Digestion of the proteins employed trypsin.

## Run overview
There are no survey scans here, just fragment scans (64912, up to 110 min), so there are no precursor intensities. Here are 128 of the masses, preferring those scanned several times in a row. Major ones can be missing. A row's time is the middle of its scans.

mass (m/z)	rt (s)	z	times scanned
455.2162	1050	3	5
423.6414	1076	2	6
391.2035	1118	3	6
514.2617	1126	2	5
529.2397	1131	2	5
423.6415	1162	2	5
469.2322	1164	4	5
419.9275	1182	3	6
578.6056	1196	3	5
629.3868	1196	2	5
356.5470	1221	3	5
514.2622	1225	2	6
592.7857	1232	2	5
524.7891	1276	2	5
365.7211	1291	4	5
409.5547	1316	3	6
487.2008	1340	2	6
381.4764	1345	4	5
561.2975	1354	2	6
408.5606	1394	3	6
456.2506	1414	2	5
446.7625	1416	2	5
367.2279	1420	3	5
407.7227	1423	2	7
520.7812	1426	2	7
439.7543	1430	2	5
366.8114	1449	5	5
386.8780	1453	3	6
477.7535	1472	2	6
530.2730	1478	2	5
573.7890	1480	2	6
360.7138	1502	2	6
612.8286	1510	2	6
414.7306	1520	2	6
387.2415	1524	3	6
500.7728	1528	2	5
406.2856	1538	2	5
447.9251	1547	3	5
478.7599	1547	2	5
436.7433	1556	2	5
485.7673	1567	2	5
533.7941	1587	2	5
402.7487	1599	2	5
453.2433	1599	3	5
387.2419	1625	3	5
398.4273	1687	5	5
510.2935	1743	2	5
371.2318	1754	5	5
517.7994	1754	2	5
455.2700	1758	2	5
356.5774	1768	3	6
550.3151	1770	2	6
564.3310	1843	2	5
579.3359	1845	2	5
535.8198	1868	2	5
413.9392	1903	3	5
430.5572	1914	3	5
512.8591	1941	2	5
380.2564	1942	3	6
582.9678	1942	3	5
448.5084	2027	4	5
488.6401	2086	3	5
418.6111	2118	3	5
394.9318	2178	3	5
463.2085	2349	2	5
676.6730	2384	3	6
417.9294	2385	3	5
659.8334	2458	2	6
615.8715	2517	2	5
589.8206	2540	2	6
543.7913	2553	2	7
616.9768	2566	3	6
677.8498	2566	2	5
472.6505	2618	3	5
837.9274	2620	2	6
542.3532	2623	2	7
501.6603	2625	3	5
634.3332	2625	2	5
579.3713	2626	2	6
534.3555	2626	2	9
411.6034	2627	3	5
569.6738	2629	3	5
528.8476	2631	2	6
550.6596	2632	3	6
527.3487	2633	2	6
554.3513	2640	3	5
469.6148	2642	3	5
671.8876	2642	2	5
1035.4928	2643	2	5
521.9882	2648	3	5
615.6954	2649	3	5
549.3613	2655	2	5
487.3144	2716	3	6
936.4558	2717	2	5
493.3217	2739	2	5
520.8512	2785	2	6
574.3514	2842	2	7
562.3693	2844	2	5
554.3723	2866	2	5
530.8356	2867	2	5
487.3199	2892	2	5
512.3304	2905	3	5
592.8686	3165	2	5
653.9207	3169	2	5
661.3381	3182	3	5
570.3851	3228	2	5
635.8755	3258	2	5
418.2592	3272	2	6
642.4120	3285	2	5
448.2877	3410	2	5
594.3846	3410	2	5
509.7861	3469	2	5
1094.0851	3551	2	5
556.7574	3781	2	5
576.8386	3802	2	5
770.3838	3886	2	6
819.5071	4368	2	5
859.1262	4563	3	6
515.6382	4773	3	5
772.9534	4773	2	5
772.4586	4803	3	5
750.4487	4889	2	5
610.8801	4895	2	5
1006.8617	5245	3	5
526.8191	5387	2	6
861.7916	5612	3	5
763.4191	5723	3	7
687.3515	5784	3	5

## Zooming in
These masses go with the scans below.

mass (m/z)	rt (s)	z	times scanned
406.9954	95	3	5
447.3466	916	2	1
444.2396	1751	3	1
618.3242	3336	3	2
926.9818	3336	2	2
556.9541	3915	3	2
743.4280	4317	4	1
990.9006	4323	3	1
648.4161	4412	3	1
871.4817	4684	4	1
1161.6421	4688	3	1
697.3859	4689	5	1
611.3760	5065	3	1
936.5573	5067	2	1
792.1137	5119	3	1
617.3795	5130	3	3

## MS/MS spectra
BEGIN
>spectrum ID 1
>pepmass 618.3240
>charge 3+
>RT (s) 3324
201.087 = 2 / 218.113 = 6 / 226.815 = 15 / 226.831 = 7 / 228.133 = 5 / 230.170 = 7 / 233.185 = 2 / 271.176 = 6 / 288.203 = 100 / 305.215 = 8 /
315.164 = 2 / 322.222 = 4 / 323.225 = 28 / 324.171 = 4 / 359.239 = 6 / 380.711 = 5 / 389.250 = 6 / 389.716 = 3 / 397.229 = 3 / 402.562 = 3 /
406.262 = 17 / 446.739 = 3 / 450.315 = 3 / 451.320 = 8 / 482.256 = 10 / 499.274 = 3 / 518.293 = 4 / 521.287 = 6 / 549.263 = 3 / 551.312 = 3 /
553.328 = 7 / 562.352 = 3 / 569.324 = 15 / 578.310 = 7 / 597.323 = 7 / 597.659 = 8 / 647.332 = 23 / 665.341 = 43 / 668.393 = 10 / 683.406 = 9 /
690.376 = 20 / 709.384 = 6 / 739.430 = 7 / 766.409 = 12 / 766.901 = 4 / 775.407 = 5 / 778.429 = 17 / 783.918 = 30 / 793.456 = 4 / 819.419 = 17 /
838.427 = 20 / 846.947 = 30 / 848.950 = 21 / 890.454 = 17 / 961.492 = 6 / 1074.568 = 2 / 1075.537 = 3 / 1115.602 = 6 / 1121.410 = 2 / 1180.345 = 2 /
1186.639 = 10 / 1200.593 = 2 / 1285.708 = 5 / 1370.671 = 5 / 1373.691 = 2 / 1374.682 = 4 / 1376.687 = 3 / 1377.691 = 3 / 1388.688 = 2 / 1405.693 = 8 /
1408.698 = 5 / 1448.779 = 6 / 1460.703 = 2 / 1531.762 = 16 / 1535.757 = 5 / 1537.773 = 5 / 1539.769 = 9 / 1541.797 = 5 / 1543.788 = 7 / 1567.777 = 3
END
Fragment annotation:
y2-NH3 271.176
y2 288.203
tag ion 305.215
internal SLN 315.164
y3 389.250
b1 406.262
y4 518.293
b2 521.287
b3 578.310
b4-H2O 647.332
b4 665.341
y6 690.376
b5 778.429
y7 819.419
y8 890.454
y9 961.492
y10 1075.537
Best candidate: (+304.21)-TN(+0.98)GSLNAAEATETLR
Reliability: confident

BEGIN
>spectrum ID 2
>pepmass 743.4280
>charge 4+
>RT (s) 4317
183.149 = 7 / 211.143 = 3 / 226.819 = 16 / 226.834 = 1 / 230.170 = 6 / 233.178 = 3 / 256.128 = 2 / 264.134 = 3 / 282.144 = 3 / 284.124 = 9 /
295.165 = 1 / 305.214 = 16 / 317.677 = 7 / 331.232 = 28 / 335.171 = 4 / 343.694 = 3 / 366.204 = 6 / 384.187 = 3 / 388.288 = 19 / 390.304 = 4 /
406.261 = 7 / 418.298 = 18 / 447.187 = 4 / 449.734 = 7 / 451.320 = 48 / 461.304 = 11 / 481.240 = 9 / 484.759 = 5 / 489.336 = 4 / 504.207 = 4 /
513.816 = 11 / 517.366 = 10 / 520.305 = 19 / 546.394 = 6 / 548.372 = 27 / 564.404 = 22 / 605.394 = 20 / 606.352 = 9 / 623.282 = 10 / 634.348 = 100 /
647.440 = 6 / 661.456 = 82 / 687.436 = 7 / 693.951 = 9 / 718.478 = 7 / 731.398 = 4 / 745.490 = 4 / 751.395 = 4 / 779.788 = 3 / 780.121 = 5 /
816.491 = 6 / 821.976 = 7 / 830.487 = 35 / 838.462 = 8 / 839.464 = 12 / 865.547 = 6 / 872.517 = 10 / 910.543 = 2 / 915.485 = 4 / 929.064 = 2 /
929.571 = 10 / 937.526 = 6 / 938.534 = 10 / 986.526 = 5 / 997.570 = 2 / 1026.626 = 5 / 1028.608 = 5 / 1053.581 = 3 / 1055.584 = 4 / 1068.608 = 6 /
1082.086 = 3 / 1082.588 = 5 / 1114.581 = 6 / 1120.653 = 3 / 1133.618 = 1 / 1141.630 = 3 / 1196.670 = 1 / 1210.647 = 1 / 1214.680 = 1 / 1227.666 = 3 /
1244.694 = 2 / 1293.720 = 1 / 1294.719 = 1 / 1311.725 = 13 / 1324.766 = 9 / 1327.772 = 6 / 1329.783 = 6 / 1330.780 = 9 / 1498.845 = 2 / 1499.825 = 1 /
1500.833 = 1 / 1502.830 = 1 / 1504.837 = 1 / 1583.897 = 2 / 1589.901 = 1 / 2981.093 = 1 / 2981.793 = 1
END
Fragment annotation:
internal PL-CO 183.149
internal PL 211.143
internal PSA 256.128
internal PPS-H2O 264.134
internal PPS 282.144
internal PGE 284.124
tag ion 305.214
y3^2+ 331.232
internal PSAQ 384.187
b1 406.261
internal PGEY 447.187
y1 451.320
internal PPSAQ 481.240
internal PGEYG 504.207
b2 520.305
y2-H2O 546.394
y2 564.404
a3 606.352
b3 634.348
y3 661.456
b4 731.398
internal AQIK(+304.21) 745.490
y16^3+ 779.788
y16^3+ iso1 780.121
b10-NH3^2+ 821.976
b10^2+ 830.487
y5 865.547
y10^2+ 872.517
b6 915.485
y11^2+ 929.064
internal PSAQIK(+304.21) 929.571
b7 986.526
y6 1028.608
b14^2+ 1053.581
b15^2+ 1082.086
b15^2+ iso1 1082.588
b8 1114.581
y15^2+ 1120.653
y8-H2O 1196.670
b9-NH3 1210.647
y8 1214.680
b9 1227.666
y9-H2O 1293.720
y9-H2O iso1 1294.719
y9 1311.725
Best candidate: (+304.21)-TNNPPSAQIK(+304.21)PGEYGFPLK(+304.21)
Reliability: confident

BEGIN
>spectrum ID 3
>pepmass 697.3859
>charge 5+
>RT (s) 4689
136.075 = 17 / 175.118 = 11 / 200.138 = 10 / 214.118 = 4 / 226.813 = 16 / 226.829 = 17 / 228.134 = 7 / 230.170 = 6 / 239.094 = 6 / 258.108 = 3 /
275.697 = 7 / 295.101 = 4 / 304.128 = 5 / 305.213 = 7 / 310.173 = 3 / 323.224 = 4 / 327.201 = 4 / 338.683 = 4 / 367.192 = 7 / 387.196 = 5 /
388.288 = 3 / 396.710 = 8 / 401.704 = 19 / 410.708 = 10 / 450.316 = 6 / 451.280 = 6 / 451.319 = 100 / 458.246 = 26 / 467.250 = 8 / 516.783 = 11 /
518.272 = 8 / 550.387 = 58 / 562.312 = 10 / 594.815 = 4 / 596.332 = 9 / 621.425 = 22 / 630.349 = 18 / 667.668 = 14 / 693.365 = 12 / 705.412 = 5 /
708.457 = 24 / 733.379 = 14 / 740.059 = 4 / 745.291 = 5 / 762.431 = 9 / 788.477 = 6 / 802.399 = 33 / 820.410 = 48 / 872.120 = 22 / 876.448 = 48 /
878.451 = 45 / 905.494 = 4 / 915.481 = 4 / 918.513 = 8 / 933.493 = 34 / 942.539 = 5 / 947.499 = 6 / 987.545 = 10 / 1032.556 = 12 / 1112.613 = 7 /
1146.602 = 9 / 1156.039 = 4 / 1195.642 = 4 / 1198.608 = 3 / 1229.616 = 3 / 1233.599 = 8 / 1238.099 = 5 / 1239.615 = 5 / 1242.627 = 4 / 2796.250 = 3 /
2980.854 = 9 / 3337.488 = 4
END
Fragment annotation:
immonium Y 136.075
internal NI-CO 200.138
internal VN 214.118
internal NI 228.134
y2^2+ 275.697
tag ion 305.213
internal IVN 327.201
y1 451.319
y2 550.387
b2 562.312
y3 621.425
y4 708.457
b5 733.379
b6-H2O 802.399
b6 820.410
a7 905.494
b7-H2O 915.481
y15^2+ 918.513
b7 933.493
b17^2+ 987.545
b8 1032.556
y19^2+ 1112.613
b9 1146.602
Best candidate: (+304.21)-EQGGGSIVNISSTLGLRPQGPTSAYSAVK(+304.21)
Reliability: confident

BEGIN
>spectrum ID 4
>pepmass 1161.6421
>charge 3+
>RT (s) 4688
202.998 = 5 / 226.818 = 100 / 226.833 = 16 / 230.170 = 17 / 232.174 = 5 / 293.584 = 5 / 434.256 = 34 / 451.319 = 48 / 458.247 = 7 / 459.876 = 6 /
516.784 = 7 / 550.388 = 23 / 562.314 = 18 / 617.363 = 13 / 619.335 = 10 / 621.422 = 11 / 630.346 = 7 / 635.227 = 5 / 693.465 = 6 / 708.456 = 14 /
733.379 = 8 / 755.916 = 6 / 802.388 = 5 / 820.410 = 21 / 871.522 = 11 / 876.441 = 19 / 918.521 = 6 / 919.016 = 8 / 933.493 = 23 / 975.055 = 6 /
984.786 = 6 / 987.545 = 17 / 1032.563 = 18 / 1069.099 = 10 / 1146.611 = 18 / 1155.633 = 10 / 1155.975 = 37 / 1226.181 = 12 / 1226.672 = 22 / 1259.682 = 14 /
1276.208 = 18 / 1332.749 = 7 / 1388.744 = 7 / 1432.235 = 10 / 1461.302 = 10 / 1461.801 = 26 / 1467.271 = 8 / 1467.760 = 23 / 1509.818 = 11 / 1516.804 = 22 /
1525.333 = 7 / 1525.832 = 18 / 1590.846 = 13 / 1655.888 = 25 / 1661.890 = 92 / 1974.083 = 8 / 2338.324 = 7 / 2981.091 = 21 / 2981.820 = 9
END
The same neutral mass as scan 3, in a different charge state and at about the same time. Recurring here: that scan's b8, b9, b17^2+, y1, y2, y3, y4 and y15^2+.
Fragment annotation:
b1 434.256
y1 451.319
y2 550.388
b2 562.314
b3 619.335
y3 621.422
y4 708.456
b5 733.379
b6 820.410
y5 871.522
y15^2+ 918.521
y15^2+ iso1 919.016
b7 933.493
y16^2+ 975.055
b17^2+ 987.545
b8 1032.563
y18^2+ 1069.099
b9 1146.611
precursor-H2O^3+ 1155.633
precursor-NH3^3+ 1155.975
y21^2+ 1226.181
y21^2+ iso1 1226.672
b10 1259.682
y27^2+ 1461.302
y27^2+ iso1 1461.801
b27^2+ 1467.271
y12 1509.818
b28^2+ 1516.804
y28^2+ 1525.333
y28^2+ iso1 1525.832
b17 1974.083
Best candidate: (+304.21)-EQGGGSIVNISSTLGLRPQGPTSAYSAVK(+304.21)
Reliability: confident

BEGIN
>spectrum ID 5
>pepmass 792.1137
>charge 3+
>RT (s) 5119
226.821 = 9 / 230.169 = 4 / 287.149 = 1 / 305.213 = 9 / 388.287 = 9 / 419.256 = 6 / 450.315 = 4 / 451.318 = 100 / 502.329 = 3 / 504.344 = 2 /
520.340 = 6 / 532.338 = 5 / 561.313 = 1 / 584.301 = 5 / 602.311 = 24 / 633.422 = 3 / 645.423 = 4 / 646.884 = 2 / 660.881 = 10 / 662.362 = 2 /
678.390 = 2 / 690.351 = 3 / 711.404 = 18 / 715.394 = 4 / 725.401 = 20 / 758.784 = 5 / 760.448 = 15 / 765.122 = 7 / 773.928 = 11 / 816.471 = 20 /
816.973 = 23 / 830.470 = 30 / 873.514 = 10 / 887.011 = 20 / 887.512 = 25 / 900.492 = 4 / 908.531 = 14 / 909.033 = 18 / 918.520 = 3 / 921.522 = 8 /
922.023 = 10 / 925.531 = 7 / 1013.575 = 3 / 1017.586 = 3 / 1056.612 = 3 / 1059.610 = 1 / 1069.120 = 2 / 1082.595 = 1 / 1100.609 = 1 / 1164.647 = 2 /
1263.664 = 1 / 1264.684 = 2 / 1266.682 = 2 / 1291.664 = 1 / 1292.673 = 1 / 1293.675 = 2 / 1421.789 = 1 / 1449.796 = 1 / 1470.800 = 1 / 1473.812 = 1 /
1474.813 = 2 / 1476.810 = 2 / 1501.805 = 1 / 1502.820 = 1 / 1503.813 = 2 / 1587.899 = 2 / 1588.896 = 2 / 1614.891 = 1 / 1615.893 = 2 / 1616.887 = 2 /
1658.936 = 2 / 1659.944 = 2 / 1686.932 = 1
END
Fragment annotation:
tag ion 305.213
b1 419.256
y1 451.318
a2 504.344
b2 532.338
y2-H2O 584.301
y2 602.311
b3 645.423
b9^2+ 660.881
y3 715.394
b10^2+ 725.401
b4 760.448
b11^2+ 773.928
b12^2+ 830.470
b13^2+ 887.011
b13^2+ iso1 887.512
b6 918.520
y5 925.531
b7 1017.586
b8 1164.647
b10 1449.796
y11 1614.891
y11 iso1 1615.893
y11 iso2 1616.887
b12 1659.944
Best candidate: (+304.21)-NILDGTVFREPIIC(+47.98)K(+304.21)
Reliability: fairly confident

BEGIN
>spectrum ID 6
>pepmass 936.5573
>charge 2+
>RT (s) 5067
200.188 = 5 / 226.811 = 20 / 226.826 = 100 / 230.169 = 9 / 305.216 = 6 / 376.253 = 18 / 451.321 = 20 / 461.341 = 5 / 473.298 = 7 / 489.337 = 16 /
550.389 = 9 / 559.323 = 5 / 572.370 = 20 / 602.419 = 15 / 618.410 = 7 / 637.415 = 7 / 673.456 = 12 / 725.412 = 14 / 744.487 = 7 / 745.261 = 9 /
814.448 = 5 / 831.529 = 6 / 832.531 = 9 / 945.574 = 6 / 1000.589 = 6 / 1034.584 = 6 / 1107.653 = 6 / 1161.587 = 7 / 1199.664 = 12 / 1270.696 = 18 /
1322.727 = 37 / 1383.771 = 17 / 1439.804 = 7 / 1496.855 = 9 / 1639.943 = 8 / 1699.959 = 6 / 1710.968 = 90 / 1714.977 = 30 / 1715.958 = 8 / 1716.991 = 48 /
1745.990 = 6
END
Fragment annotation:
tag ion 305.216
b1 376.253
y1 451.321
a2 461.341
b2 489.337
y2 550.389
b3 602.419
b4 673.456
b5 744.487
y9 1199.664
y10 1270.696
b11 1322.727
y11 1383.771
y12 1496.855
Best candidate: (+304.21)-AILAAAGIAEDVK(+304.21), carrying a sodium ion in place of a proton (+21.982 Da) at an undetermined site
Reliability: fairly confident

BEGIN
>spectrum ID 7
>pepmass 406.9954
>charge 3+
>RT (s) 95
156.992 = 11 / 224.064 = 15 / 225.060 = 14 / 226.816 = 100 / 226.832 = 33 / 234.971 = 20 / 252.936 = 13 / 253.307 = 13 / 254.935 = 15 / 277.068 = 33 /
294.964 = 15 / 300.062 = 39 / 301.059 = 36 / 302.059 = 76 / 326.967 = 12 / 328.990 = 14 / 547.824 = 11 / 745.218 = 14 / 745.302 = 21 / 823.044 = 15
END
Fragment annotation: none
Best candidate: no reliable match

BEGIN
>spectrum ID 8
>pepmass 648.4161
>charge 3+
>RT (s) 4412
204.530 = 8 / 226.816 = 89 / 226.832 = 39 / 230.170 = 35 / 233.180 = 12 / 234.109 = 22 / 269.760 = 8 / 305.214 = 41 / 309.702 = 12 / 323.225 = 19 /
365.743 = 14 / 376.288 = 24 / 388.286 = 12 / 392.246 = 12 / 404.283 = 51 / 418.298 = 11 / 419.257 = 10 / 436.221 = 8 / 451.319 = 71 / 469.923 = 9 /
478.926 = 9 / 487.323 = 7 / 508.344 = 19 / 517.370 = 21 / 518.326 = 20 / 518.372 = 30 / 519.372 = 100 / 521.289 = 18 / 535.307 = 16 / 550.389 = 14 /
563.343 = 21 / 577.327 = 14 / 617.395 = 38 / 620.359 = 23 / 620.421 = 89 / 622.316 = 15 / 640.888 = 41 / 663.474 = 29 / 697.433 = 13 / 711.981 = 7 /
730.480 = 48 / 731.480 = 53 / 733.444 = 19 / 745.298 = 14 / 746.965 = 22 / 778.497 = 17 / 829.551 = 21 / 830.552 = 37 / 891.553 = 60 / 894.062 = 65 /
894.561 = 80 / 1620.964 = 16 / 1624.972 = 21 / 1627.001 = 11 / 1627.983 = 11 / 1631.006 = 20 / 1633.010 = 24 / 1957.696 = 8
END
Fragment annotation:
tag ion 305.214
b1 392.246
y1 451.319
b2 521.289
y2 550.389
b3 620.359
b6^2+ 640.888
y3 663.474
b7^2+ 697.433
y7^2+ 711.981
b4 733.444
b8^2+ 746.965
y4 778.497
Best candidate: (+304.21)-SEVLK(+304.21)DLVK(+304.21)
Reliability: confident

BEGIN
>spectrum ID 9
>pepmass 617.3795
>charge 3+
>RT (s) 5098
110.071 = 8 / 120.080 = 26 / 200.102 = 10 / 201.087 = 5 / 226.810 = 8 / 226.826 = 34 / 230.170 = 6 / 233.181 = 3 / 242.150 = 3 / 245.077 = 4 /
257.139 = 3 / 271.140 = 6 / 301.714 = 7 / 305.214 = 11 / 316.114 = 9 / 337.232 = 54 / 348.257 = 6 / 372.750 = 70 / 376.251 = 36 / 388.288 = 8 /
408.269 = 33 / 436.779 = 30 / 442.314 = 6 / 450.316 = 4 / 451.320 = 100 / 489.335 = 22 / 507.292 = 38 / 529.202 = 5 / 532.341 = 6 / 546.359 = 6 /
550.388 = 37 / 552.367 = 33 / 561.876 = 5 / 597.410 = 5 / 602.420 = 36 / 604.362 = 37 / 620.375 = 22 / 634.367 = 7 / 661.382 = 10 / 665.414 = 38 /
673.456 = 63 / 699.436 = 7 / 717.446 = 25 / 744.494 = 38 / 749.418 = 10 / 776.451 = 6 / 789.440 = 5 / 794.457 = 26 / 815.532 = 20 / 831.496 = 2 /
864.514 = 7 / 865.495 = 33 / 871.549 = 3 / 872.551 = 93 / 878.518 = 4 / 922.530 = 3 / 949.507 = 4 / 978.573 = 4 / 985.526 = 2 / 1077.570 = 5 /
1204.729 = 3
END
Compared with scan 6, the neutral mass is about 21.98 Da lighter. The peaks in common include that scan's b1, b2, b3, b4, b5, y1 and y2.
Fragment annotation:
internal AAG 200.102
internal AE 201.087
internal AGI 242.150
internal ED 245.077
internal AAAG 271.140
tag ion 305.214
internal AED 316.114
a1 348.257
b1 376.251
y1 451.320
b2 489.335
y2 550.388
b3 602.420
y3 665.414
b4 673.456
b5 744.494
y4-H2O 776.451
y4 794.457
b6 815.532
y5 865.495
b7 872.551
y6 978.573
Best candidate: (+304.21)-AILAAAGIAEDVK(+304.21)
Reliability: confident

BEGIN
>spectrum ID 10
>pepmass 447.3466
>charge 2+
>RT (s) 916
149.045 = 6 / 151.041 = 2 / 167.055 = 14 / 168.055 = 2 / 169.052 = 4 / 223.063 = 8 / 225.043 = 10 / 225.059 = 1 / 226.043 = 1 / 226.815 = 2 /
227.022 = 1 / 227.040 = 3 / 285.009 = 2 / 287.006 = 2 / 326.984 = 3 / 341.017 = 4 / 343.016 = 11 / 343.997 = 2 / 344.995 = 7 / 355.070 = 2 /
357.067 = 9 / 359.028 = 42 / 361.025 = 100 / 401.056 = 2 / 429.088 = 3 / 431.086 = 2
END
Fragment annotation: none
Best candidate: no reliable match

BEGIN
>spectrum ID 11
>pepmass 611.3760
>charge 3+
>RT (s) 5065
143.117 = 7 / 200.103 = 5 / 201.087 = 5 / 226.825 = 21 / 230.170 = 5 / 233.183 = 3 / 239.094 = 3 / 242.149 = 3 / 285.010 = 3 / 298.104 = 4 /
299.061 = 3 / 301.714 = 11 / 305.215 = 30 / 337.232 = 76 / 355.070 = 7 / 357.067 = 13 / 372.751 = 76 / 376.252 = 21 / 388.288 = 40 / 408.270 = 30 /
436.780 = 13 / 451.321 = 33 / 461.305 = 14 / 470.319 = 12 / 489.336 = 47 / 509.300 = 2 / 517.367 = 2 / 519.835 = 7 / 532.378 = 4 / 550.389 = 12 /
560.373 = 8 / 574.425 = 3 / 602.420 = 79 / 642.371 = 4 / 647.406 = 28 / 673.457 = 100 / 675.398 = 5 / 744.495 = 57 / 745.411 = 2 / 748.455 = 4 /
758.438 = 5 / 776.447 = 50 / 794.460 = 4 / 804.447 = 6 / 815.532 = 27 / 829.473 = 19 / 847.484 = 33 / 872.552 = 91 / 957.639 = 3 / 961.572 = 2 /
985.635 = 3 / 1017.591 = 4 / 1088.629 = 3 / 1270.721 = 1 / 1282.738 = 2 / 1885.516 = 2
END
Against scan 9, the neutral mass is about 18.01 Da lighter. The peaks in common include scan 9's b2, b3, b4, b5, b6, b7, y1 and y2. Moved by the same mass: that scan's y3 to 647.406, y4 to 776.447, y5 to 847.484.
Fragment annotation:
internal AAG 200.103
internal AE 201.087
internal AGI 242.149
internal AED(-18.01) 298.104
tag ion 305.215
b1 376.252
y1 451.321
b2 489.336
y7^2+ 509.300
y2-H2O 532.378
y2 550.389
a3 574.425
b3 602.420
y3 647.406
b4 673.457
b5 744.495
y4-H2O 758.438
y4 776.447
b6 815.532
y5-H2O 829.473
y5 847.484
b7 872.552
a8 957.639
b8 985.635
y7 1017.591
y8 1088.629
b11 1282.738
Best candidate: (+304.21)-AILAAAGIAED(-18.01)VK(+304.21)
Reliability: fairly confident

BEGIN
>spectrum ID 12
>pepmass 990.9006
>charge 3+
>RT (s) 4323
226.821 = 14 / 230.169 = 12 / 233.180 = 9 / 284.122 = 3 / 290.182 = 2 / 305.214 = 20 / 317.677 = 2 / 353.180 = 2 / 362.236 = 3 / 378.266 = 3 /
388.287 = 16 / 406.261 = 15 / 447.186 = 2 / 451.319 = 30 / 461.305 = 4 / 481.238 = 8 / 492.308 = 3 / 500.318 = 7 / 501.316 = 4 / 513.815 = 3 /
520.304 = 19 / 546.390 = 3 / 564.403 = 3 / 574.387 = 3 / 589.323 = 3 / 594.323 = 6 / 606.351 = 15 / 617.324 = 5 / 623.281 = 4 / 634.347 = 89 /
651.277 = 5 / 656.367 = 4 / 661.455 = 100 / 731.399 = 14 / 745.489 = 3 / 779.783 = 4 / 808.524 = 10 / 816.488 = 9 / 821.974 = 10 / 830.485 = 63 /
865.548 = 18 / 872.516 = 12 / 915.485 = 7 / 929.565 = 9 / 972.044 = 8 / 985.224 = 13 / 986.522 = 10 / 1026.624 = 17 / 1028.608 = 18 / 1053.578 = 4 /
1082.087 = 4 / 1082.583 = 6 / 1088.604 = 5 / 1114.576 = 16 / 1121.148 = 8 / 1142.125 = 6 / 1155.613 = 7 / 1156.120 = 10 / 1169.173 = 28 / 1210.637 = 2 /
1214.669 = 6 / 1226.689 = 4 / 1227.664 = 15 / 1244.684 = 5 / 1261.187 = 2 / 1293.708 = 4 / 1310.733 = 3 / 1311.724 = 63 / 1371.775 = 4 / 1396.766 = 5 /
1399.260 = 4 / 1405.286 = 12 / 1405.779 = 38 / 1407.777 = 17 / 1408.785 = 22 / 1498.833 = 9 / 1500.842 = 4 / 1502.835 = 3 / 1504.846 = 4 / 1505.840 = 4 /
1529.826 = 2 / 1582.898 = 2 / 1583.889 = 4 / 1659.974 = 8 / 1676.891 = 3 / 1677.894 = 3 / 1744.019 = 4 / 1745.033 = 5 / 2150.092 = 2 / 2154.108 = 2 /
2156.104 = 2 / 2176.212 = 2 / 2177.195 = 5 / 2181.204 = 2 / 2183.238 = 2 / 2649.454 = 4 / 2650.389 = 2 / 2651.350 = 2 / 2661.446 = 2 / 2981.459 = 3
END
Same neutral mass as scan 2, in a different charge state and at about the same time. The peaks in common include scan 2's y2, y3, y5, y6, y8, y9, y10^2+ and y16^3+.
Fragment annotation:
internal PGE 284.122
tag ion 305.214
internal PPSA 353.180
a1 378.266
b1 406.261
internal PGEY 447.186
y1 451.319
internal PPSAQ 481.238
a2 492.308
b2 520.304
y2-H2O 546.390
y2 564.403
internal PPSAQI 594.323
a3 606.351
b3-NH3 617.324
b3 634.347
internal PGEYGF 651.277
y9^2+ 656.367
y3 661.455
b4 731.399
internal AQIK(+304.21) 745.489
y16^3+ 779.783
y4 808.524
b10-NH3^2+ 821.974
b10^2+ 830.485
y5 865.548
y10^2+ 872.516
b6 915.485
internal PSAQIK(+304.21) 929.565
b13^2+ 972.044
precursor-NH3^3+ 985.224
b7 986.522
y6 1028.608
b14^2+ 1053.578
b15^2+ 1082.087
b15^2+ iso1 1082.583
b8 1114.576
b16^2+ 1155.613
b16^2+ iso1 1156.120
y16^2+ 1169.173
b9-NH3 1210.637
y8 1214.669
b9 1227.664
y9-H2O 1293.708
y9 1311.724
b10 1659.974
y10 1744.019
y10 iso1 1745.033
Best candidate: (+304.21)-TNNPPSAQIK(+304.21)PGEYGFPLK(+304.21)
Reliability: confident

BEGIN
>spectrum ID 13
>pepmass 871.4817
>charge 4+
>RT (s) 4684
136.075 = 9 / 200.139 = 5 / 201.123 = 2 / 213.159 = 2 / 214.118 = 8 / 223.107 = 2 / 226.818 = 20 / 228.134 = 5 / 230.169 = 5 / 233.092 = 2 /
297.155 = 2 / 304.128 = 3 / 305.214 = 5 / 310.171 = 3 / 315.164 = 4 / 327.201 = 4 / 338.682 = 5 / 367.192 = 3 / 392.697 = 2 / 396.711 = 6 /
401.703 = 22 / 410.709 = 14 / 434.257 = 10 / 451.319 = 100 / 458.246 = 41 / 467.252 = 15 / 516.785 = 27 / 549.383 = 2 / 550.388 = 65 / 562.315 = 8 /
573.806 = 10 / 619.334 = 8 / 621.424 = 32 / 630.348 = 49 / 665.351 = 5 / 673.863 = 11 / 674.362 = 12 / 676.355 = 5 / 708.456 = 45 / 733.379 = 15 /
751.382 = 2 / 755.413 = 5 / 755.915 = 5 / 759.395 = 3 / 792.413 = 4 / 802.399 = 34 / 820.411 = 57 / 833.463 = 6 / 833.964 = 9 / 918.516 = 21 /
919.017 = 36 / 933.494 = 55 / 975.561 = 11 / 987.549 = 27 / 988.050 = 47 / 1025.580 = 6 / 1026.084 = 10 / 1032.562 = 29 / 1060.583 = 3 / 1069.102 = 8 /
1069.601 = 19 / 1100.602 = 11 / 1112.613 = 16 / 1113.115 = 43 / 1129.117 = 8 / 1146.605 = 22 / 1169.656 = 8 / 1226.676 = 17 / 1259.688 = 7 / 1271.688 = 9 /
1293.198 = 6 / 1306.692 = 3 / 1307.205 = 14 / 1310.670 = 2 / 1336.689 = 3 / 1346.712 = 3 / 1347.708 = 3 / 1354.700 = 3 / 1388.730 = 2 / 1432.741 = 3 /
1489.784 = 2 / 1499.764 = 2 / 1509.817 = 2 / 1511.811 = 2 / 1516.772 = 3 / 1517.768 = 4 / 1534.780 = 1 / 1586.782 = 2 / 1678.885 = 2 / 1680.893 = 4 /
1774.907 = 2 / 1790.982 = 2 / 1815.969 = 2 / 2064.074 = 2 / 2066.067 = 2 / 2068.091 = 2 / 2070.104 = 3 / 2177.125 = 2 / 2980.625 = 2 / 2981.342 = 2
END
Same neutral mass as scan 3, in a different charge state and at about the same time. The peaks in common include that scan's b9, b17^2+, y1, y2, y3, y4, y15^2+ and y19^2+.
Fragment annotation:
immonium Y 136.075
internal NI-CO 200.139
internal SI 201.123
internal IV 213.159
internal VN 214.118
internal NI 228.134
internal NIS-H2O 297.155
tag ion 305.214
internal NIS 315.164
internal IVN 327.201
b1 434.257
y1 451.319
y2 550.388
b2 562.315
b3 619.334
y3 621.424
b4 676.355
y4 708.456
b5 733.379
y12^2+ 755.413
y12^2+ iso1 755.915
a6 792.413
b6-H2O 802.399
b6 820.411
y13^2+ 833.463
y13^2+ iso1 833.964
y15^2+ 918.516
y15^2+ iso1 919.017
b7 933.494
b17^2+ 987.549
b17^2+ iso1 988.050
y17^2+ 1025.580
y17^2+ iso1 1026.084
b8 1032.562
y18-NH3^2+ 1060.583
y18^2+ 1069.102
y19^2+ 1112.613
b9 1146.605
b10 1259.688
b24^2+ 1306.692
b11 1346.712
b11 iso1 1347.708
y12 1509.817
b13-NH3 1517.768
Best candidate: (+304.21)-EQGGGSIVNISSTLGLRPQGPTSAYSAVK(+304.21)
Reliability: confident

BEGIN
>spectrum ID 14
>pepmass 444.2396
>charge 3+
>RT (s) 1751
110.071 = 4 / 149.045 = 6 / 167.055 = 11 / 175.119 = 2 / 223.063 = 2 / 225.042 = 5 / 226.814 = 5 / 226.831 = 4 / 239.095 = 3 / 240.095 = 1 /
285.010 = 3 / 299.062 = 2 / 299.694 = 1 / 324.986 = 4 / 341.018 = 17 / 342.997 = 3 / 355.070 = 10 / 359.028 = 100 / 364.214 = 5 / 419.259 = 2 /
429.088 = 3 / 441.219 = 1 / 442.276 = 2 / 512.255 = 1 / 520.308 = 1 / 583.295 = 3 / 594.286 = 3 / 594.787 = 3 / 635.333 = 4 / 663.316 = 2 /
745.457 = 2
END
Fragment annotation:
immonium H 110.071
y1 175.119
b1 419.259
y3 441.219
y4 512.255
b2 520.308
y5 583.295
b3 635.333
Best candidate: (+304.21)-NTDLAAHER
Reliability: fairly confident

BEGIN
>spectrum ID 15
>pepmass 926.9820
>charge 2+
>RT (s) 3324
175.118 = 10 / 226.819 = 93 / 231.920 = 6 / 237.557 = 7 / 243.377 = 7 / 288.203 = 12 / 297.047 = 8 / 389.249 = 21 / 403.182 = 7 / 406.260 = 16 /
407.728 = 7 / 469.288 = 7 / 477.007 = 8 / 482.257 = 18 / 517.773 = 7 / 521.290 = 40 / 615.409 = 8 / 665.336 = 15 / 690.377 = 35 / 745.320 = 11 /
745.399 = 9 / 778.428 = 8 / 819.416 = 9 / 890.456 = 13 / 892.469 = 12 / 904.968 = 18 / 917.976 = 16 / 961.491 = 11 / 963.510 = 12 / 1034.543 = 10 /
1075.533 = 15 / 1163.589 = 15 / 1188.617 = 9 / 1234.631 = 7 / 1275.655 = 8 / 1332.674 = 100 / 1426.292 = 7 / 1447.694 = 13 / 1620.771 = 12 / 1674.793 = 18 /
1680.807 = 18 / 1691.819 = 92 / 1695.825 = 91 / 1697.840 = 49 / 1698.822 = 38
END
Same neutral mass as scan 1, at another charge and at about the same time. Recurring here: scan 1's b5, y2, y3, y6, y7, y8, y9 and y10.
Fragment annotation:
y1 175.118
y2 288.203
y3 389.249
internal ATET 403.182
b1 406.260
b2 521.290
b4 665.336
y6 690.377
b5 778.428
y7 819.416
y8 890.456
b6 892.469
precursor-H2O^2+ 917.976
y9 961.491
b7 963.510
b8 1034.543
y10 1075.533
b9 1163.589
y11 1188.617
b10 1234.631
y12 1275.655
y13 1332.674
y14 1447.694
Best candidate: (+304.21)-TN(+0.98)GSLNAAEATETLR
Reliability: confident

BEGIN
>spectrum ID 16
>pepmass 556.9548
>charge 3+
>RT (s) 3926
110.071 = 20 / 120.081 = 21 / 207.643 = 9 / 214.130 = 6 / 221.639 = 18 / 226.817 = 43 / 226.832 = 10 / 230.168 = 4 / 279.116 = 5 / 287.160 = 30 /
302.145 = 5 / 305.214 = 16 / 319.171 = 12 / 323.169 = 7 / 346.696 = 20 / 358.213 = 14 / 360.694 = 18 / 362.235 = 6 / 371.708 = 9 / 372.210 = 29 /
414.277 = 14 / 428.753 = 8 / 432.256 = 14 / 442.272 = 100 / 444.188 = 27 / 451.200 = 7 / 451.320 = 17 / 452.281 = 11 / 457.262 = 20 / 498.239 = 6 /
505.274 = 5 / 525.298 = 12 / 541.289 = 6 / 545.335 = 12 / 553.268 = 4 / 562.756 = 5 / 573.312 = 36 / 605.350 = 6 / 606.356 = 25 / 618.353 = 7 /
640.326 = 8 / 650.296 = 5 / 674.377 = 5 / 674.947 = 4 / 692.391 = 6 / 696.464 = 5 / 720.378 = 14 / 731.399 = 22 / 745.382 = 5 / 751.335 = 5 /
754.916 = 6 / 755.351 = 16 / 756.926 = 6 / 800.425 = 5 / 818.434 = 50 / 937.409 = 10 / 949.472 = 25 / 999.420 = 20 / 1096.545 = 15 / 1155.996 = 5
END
Fragment annotation:
immonium H 110.071
immonium F 120.081
b1^2+ 221.639
internal MF 279.116
b2^2+ 287.160
y3-NH3 302.145
tag ion 305.214
y3 319.171
b3^2+ 360.694
a1 414.277
y4 432.256
b1 442.272
b6^2+ 498.239
y5 545.335
b7^2+ 562.756
b2 573.312
y6 674.377
a3 692.391
b3 720.378
y7 731.399
y8-H2O 800.425
y8 818.434
y9 949.472
y10 1096.545
Best candidate: (+304.21)-HMFMSGEILGSR
Reliability: confident

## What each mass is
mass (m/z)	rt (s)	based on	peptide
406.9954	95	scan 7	not assigned
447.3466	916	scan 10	not assigned
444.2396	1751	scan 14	(+304.21)-NTDLAAHER
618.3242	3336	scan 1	(+304.21)-TN(+0.98)GSLNAAEATETLR
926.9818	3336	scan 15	(+304.21)-TN(+0.98)GSLNAAEATETLR
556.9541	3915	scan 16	(+304.21)-HMFMSGEILGSR
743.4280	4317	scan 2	(+304.21)-TNNPPSAQIK(+304.21)PGEYGFPLK(+304.21)
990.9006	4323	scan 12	(+304.21)-TNNPPSAQIK(+304.21)PGEYGFPLK(+304.21)
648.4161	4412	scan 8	(+304.21)-SEVLK(+304.21)DLVK(+304.21)
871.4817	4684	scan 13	(+304.21)-EQGGGSIVNISSTLGLRPQGPTSAYSAVK(+304.21)
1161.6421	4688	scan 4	(+304.21)-EQGGGSIVNISSTLGLRPQGPTSAYSAVK(+304.21)
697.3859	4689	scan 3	(+304.21)-EQGGGSIVNISSTLGLRPQGPTSAYSAVK(+304.21)
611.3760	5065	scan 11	(+304.21)-AILAAAGIAED(-18.01)VK(+304.21)
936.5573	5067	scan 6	(+304.21)-AILAAAGIAEDVK(+304.21), carrying a sodium ion in place of a proton (+21.982 Da) at an undetermined site
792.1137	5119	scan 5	(+304.21)-NILDGTVFREPIIC(+47.98)K(+304.21)
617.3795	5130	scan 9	(+304.21)-AILAAAGIAEDVK(+304.21)